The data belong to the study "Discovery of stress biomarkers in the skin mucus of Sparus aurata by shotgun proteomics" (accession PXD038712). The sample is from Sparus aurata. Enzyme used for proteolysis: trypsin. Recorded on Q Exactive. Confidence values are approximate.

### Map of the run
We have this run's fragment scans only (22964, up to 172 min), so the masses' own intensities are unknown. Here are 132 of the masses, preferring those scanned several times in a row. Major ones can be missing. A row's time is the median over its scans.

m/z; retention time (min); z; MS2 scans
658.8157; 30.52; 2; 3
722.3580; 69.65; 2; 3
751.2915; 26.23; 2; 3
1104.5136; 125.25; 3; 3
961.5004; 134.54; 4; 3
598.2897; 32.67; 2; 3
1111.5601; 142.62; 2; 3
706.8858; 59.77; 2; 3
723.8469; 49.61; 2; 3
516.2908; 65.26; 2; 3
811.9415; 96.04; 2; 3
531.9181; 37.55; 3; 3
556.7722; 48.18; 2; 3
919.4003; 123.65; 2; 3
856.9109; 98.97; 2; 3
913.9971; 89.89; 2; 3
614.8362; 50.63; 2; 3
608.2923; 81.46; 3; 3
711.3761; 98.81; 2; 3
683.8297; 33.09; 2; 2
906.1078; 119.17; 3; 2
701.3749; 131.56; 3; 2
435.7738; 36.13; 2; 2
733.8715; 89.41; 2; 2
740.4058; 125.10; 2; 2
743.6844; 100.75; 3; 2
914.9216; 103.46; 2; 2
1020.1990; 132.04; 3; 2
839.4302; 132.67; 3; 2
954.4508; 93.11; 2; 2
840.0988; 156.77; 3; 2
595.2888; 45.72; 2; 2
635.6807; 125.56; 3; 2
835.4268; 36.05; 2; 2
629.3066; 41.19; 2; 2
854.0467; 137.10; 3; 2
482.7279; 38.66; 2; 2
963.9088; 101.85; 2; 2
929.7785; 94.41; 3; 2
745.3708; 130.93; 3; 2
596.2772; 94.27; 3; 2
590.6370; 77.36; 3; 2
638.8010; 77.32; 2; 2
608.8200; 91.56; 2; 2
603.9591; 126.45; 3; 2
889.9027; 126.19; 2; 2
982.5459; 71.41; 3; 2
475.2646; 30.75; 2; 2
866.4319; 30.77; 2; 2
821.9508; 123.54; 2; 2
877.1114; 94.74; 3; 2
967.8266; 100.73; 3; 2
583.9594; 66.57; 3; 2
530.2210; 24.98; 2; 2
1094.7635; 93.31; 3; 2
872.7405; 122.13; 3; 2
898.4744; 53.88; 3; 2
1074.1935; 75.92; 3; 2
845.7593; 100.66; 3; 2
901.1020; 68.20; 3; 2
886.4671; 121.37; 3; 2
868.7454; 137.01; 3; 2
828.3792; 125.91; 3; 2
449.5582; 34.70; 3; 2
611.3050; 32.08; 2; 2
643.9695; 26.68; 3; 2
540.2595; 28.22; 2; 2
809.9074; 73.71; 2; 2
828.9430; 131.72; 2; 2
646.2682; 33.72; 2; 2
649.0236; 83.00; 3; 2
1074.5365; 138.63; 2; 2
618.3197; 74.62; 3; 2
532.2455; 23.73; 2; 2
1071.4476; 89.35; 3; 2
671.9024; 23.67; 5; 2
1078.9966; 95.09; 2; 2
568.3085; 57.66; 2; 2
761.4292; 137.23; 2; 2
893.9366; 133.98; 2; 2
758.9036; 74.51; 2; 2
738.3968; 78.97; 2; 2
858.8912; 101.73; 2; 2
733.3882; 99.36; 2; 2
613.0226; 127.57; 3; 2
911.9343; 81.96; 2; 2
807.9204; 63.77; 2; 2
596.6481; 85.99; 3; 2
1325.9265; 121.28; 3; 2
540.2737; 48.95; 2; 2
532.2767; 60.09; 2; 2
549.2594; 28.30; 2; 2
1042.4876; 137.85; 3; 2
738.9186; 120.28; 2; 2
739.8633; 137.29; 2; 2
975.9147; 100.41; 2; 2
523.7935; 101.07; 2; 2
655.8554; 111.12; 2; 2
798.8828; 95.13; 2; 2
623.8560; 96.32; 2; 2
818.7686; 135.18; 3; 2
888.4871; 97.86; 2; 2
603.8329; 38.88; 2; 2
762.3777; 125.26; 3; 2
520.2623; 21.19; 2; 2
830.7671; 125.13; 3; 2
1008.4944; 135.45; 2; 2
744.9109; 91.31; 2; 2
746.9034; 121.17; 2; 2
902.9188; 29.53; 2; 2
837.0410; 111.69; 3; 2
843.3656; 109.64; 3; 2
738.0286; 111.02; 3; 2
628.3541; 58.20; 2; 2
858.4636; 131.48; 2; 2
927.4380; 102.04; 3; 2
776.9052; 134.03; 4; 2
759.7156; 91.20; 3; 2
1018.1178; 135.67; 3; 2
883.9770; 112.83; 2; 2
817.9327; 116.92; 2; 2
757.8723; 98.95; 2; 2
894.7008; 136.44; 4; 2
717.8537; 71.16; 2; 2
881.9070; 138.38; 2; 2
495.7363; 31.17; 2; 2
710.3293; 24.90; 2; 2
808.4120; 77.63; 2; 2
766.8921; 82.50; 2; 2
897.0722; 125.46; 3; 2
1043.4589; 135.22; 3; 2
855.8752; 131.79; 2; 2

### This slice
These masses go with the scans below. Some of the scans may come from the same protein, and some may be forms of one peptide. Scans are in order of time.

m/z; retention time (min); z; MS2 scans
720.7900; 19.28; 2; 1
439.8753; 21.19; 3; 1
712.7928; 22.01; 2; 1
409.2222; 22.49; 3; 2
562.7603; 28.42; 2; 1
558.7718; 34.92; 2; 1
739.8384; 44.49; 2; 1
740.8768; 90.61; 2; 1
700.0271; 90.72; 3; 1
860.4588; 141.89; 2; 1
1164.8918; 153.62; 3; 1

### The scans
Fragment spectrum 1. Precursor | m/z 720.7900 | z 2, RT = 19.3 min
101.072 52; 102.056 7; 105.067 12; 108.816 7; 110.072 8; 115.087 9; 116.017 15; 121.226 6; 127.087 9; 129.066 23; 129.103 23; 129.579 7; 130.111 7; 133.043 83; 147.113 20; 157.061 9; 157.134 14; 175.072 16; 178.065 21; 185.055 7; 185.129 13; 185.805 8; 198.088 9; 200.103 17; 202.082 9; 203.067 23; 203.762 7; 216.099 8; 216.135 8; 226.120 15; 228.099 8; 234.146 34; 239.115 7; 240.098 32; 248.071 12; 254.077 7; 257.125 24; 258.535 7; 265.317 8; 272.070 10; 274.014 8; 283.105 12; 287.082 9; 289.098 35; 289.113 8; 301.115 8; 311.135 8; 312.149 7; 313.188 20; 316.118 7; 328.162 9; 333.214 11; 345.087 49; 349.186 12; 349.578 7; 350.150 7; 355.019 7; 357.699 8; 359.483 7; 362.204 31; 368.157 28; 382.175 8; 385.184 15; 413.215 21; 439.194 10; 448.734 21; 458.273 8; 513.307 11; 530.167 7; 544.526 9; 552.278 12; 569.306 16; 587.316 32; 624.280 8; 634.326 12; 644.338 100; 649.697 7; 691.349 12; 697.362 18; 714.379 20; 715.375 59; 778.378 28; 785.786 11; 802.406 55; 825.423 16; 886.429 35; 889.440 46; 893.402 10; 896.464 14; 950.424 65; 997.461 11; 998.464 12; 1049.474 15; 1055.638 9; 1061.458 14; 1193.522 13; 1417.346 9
Fragment matches: y1 +K at 147.113, y2 +S at 234.146, y3 +V at 333.214, y6 +GPM[Oxidation] at 634.326, y7 +G at 691.349, y8 +S at 778.378, y9 +D at 893.402, y10 +G at 950.424, b2 +DS at 203.067, y1-H2O at 129.103, y2-H2O at 216.135, y5-CH4SO at 513.307, y8-CH4SO at 714.379, y10-CH4SO at 886.429, y11-NH3 at 1061.458, b2-H2O at 185.055, b3-H2O at 345.087, b5-H2O at 530.167, a2 at 175.072, imm. Q at 101.072, imm. C(cam) at 133.043
Candidate: DSC[Carbamidomethyl]QGDSGGPM[Oxidation]VSK
Certainty: confident, 99%
Source protein: Zgc:100868 (A0A671XQY2)
Further peaks fit a co-eluting peptide: LAQQQQQAAGSC[Carbamidomethyl]SSAGPQGGTK/3 at m/z 720.67, with b2 at 185.129, b3 at 313.188, y4 at 362.204, b5 at 569.306, y6 at 587.316, y7 at 644.338, b6 at 697.362, y8 at 715.375, y9 at 802.406, b7 at 825.423, y10 at 889.440, b8 at 896.464, y11 at 1049.474, y13 at 1193.522

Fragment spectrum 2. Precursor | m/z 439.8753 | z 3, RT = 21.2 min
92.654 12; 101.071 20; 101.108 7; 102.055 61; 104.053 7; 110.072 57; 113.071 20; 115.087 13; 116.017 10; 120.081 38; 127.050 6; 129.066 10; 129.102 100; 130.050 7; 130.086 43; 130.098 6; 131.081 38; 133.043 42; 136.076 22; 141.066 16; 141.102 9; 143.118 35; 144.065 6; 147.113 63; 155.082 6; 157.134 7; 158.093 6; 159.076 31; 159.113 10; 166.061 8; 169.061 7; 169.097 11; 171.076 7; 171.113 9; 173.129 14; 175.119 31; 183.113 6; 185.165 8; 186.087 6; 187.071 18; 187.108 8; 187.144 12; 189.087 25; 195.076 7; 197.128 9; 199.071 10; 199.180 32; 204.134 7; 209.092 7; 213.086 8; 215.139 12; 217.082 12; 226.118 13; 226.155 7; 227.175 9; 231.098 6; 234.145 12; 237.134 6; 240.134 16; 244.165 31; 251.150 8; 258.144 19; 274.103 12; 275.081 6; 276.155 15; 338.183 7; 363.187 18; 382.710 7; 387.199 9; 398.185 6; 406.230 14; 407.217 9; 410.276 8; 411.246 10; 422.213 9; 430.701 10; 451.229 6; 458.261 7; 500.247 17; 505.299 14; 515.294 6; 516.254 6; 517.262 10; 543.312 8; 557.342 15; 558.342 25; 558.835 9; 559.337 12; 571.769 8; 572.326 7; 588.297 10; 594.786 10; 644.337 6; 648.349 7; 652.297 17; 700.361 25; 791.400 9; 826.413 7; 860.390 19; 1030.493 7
Fragment matches: y1 +K at 147.113, y2 +E at 276.155, y3 +S at 363.187, y4 +H at 500.247, y6 +SL at 700.361, y7 +C[Carbamidomethyl] at 860.390, y7²⁺ at 430.701, y9 +GL at 1030.493, b2 +AS at 159.076, y1-H2O at 129.102, y1-NH3 at 130.086, y2-H2O at 258.144, b2-H2O at 141.066, a2 at 131.081, internal SEG at 274.103, internal SLH at 338.183, imm. K at 101.108, imm. E at 102.055, imm. H at 110.072, imm. C(cam) at 133.043
Candidate: ASEGLC[Carbamidomethyl]SLHSEK
Certainty: likely, 70%
Other possibilities: ASEGIC[Carbamidomethyl]SLHSEK - unlikely, 30%
Source protein: Tripartite motif containing 35-12 (A0A671XGQ8)

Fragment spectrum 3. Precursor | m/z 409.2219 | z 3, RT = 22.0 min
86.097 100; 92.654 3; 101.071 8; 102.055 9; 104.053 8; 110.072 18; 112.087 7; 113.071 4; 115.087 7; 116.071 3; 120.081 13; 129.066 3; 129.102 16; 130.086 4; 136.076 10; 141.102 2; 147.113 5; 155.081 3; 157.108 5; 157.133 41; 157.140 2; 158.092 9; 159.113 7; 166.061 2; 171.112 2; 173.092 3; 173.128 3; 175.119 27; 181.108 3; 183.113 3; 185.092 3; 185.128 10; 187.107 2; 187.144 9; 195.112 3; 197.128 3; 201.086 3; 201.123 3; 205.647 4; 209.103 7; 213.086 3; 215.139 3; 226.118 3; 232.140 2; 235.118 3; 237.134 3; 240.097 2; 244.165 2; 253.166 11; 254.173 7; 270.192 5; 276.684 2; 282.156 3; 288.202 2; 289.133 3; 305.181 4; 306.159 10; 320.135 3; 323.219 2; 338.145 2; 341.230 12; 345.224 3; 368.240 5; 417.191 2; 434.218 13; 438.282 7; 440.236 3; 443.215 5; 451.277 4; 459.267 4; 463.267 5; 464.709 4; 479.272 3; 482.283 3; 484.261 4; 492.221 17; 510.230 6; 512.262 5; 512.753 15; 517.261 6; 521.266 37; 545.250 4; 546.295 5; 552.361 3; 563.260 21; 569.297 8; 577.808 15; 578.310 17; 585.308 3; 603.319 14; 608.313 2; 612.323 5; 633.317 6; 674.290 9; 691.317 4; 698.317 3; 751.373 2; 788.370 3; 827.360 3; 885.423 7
Fragment matches: y1 +R at 175.119, y2 +M at 306.159, y3 +Q at 434.218, y4 +E at 563.260, y5 +Q at 691.317, y6 +P at 788.370, y7 +P at 885.423, y7²⁺ at 443.215, y8²⁺ +R at 521.266, y9²⁺ +L at 577.808, b2 +AL at 185.128, b3 +R at 341.230, b4 +P at 438.282, y1-H2O at 157.108, y1-NH3 at 158.092, y2-NH3 at 289.133, y3-NH3 at 417.191, y4-H2O at 545.250, y5-NH3 at 674.290, y8-H2O²⁺ at 512.262, y8-NH3²⁺ at 512.753, y9-NH3²⁺ at 569.297, b3-H2O at 323.219, b9-H2O²⁺ at 517.261, a2 at 157.133, internal PP at 195.112, internal PQ at 226.118, internal LR at 270.192, internal RPPQ at 479.272, imm. L/I at 86.097, imm. Q at 101.071, imm. E at 102.055, imm. M at 104.053, imm. R-NH3 at 112.087, y9²⁺ isotope at 578.310
Candidate: ALRPPQEQMR
Certainty: confident, 99%
Source protein: PYD and CARD domain containing (LOC115567534, A0A671Y314)

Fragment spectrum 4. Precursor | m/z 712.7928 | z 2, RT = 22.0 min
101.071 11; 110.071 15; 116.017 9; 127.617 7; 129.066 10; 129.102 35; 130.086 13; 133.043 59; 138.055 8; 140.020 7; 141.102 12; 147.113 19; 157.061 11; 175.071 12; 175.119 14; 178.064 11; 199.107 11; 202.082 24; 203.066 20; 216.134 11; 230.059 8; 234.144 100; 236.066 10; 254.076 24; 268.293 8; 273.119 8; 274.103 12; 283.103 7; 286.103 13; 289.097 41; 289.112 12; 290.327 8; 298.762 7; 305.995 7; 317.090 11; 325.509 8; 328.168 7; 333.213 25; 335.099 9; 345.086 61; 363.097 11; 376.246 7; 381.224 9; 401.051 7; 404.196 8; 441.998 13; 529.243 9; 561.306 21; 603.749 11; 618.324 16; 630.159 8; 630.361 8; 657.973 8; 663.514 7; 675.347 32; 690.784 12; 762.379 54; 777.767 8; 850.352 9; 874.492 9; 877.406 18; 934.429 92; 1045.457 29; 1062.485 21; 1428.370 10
Against scan 1, the neutral mass is about 15.99 Da lighter. Recurring here: that scan's b2, y1, y2 and y3. Moved by the same mass: scan 1's y6 to 618.324, y7 to 675.347, y8 to 762.379, y9 to 877.406, y10 to 934.429.
Fragment matches: y1 +K at 147.113, y2 +S at 234.144, y3 +V at 333.213, y5 +PM at 561.306, y6 +G at 618.324, y7 +G at 675.347, y8 +S at 762.379, y9 +D at 877.406, y10 +G at 934.429, y11 +Q at 1062.485, b2 +DS at 203.066, b3 +C[Carbamidomethyl] at 363.097, y1-H2O at 129.102, y1-NH3 at 130.086, y2-H2O at 216.134, y11-NH3 at 1045.457, b3-H2O at 345.086, a2 at 175.071, a3 at 335.099, internal SGG at 202.082, internal C[Carbamidomethyl]Q at 289.097, internal PMV at 328.168, imm. Q at 101.071, imm. C(cam) at 133.043
Candidate: DSC[Carbamidomethyl]QGDSGGPMVSK
Certainty: confident, 99%
Source protein: Zgc:100868 (A0A671XQY2)

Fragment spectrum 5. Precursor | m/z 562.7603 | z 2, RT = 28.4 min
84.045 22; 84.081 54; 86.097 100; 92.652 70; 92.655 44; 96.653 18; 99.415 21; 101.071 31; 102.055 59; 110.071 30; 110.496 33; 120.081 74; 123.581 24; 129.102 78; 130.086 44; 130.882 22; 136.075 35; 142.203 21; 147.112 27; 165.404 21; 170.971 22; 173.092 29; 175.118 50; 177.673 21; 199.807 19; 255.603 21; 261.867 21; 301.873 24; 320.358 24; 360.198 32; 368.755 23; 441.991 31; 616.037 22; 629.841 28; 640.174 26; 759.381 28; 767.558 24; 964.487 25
Fragment matches: no ion series assigned
Candidate: no confident match

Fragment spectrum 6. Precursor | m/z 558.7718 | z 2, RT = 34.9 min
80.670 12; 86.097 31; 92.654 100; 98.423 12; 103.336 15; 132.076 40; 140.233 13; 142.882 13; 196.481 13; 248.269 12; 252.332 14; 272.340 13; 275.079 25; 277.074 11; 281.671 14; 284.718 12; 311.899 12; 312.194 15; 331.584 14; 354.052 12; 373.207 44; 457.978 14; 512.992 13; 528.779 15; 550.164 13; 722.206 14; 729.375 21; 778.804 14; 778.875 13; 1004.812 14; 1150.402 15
Fragment matches: y3 +PEK at 373.207, y6 +ENL at 729.375, b2 +NC[Carbamidomethyl] at 275.079, imm. L/I at 86.097
Candidate: NC[Carbamidomethyl]LENLPEK
Certainty: probable, 90%
Source protein: PYD and CARD domain containing (LOC115567534, A0A671Y314)

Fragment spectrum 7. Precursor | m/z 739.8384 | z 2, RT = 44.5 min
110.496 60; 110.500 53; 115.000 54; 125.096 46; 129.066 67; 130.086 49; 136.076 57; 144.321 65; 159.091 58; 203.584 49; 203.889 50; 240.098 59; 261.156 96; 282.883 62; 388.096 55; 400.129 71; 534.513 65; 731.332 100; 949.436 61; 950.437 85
Fragment matches: y2 +NK at 261.156, y8 at 949.436, y1-NH3 at 130.086, b2-NH3 at 240.098, b3-NH3 at 400.129, p-NH3²⁺ at 731.332, imm. W at 159.091
Candidate: QQC[Carbamidomethyl]LSSDNWVNK
Certainty: possible, 60%
Source protein: START domain-containing protein 10 (stard14, A0A671UNT3), if the peptide is right

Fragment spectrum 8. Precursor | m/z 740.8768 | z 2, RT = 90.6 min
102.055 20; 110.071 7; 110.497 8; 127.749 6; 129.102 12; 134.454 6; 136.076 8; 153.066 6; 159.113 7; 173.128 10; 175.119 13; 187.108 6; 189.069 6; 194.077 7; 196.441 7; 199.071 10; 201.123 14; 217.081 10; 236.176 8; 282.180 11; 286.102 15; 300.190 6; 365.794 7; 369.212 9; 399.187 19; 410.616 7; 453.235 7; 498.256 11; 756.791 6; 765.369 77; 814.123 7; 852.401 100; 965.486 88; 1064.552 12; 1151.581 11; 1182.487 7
Fragment matches: y1 +R at 175.119, y6 at 765.369, y7 +S at 852.401, y8 +L at 965.486, y9 +V at 1064.552, y10 +S at 1151.581, b2 +LS at 201.123, b4-H2O at 399.187, b5-H2O at 498.256, a2 at 173.128, internal SV-CO at 159.113, internal SV at 187.108, internal SE-H2O at 199.071, internal SE at 217.081, internal SVL-H2O at 282.180, internal SVL at 300.190, imm. E at 102.055
Candidate: LSESVLSPSC[Carbamidomethyl]FVR
Certainty: confident, 99%
Source protein: Ubiquitin carboxyl-terminal hydrolase 7 (USP7, A0A671XKD7)

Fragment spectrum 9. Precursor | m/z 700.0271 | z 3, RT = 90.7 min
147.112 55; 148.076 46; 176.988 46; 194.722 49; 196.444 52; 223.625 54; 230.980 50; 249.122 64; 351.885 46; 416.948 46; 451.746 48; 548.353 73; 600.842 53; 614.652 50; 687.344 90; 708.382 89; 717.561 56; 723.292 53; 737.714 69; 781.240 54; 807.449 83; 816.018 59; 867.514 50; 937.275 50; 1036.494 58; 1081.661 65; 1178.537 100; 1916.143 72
Fragment matches: y1 +K at 147.112, y6 at 723.292, y11 at 1178.537, b5 at 548.353, b6 +C[Carbamidomethyl] at 708.382, b7 +V at 807.449
Candidate: VHVLVC[Carbamidomethyl]VIPASTVSQMDDK
Certainty: probable, 90%
Source protein: Interferon-induced protein 44-like (LOC115574114, A0A671TXC7)

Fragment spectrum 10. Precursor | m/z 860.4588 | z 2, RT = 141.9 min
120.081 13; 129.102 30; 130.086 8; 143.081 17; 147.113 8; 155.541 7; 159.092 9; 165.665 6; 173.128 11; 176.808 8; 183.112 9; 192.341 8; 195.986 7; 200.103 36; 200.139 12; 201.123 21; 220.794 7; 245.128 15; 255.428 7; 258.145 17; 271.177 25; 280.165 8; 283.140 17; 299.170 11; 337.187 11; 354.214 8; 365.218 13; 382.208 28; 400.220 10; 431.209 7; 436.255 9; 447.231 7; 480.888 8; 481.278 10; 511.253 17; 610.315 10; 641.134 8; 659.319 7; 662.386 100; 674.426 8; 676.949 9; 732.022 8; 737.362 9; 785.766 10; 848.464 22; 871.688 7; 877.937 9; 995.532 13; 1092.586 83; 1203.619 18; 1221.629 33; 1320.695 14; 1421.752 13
Fragment matches: y1 +K at 147.113, y3 +FA at 365.218, y6 +PSL at 662.386, y7 +W at 848.464, y8 +F at 995.532, y9 +P at 1092.586, y10 +E at 1221.629, y11 +V at 1320.695, y12 +T at 1421.752, b2 +AA at 143.081, b3 +G at 200.103, b4 +V at 299.170, b5 +T at 400.220, y1-H2O at 129.102, y1-NH3 at 130.086, y2-H2O at 200.139, y2-NH3 at 201.123, y10-H2O at 1203.619, b5-H2O at 382.208, b6-H2O at 481.278, b7-H2O at 610.315, a4 at 271.177, internal PF at 245.128, internal GVT at 258.145, internal PFW at 431.209, imm. F at 120.081, imm. W at 159.092
Candidate: AAGVTVEPFWPSLFAK
Certainty: confident, 99%
Source protein: Large ribosomal subunit protein P1 (RPLP1, A0A671WN82)

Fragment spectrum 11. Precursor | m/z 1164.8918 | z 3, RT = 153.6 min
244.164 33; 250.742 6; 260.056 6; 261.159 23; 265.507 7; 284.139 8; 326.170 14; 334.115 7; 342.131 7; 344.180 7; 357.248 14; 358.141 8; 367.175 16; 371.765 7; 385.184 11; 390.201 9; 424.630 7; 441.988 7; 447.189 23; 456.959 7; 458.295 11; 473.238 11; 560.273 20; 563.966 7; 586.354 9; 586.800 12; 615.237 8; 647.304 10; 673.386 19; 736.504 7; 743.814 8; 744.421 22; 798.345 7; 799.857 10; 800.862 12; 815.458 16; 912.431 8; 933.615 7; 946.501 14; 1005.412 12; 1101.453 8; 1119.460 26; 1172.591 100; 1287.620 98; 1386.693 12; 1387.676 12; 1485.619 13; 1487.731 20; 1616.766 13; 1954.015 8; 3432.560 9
Fragment matches: y2 +PK at 244.164, y3 +L at 357.248, y4 +T at 458.295, y6 +GA at 586.354, y7 +S at 673.386, y8 +A at 744.421, y9 +A at 815.458, y10 +M at 946.501, y12 +PE at 1172.591, y12²⁺ at 586.800, y13 +D at 1287.620, y14 +V at 1386.693, y15 +T at 1487.731, y16 +E at 1616.766, b4 at 447.189, b5 +L at 560.273, b6 +S at 647.304, b9 +DNE at 1005.412, b10 +N at 1119.460, b10-H2O at 1101.453, b13-H2O at 1485.619, internal IF at 261.159, internal PW at 284.139, internal LET-H2O at 326.170, internal DPE at 342.131, internal LET at 344.180, internal PEM at 358.141, internal PWT-H2O at 367.175, internal PWT at 385.184, internal FLE at 390.201, internal MIDL at 473.238
Candidate: SMIDLSDNENPWTIFLETVDPEMAASGATLPK
Certainty: confident, 99%
Source protein: Ubiquitin carboxyl-terminal hydrolase 7 (USP7, A0A671XKD7)

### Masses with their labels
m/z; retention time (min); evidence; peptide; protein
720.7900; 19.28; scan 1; DSC[Carbamidomethyl]QGDSGGPM[Oxidation]VSK; Zgc:100868 (A0A671XQY2)
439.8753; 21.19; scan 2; ASEGLC[Carbamidomethyl]SLHSEK (I or L uncertain); Tripartite motif containing 35-12 (A0A671XGQ8)
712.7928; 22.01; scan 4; DSC[Carbamidomethyl]QGDSGGPMVSK; Zgc:100868 (A0A671XQY2)
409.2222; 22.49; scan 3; ALRPPQEQMR; PYD and CARD domain containing (A0A671Y314)
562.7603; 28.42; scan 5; unknown; -
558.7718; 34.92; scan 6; NC[Carbamidomethyl]LENLPEK; PYD and CARD domain containing (A0A671Y314)
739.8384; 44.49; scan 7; QQC[Carbamidomethyl]LSSDNWVNK (uncertain); stard14, if the peptide is right
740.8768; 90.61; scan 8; LSESVLSPSC[Carbamidomethyl]FVR; USP7
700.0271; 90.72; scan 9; VHVLVC[Carbamidomethyl]VIPASTVSQMDDK; Interferon-induced protein 44-like (A0A671TXC7)
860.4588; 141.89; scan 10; AAGVTVEPFWPSLFAK; RPLP1
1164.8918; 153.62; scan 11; SMIDLSDNENPWTIFLETVDPEMAASGATLPK; USP7

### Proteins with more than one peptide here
- Scans 3 and 6: 2 peptides of PYD and CARD domain containing (LOC115567534, A0A671Y314). These scans cover residues 12-20 and 154-163 of its 197 residues.
- Scans 8 and 11: 2 peptides of Ubiquitin carboxyl-terminal hydrolase 7 (USP7, A0A671XKD7). These scans cover residues 69-81 and 642-673 of its 1095 residues.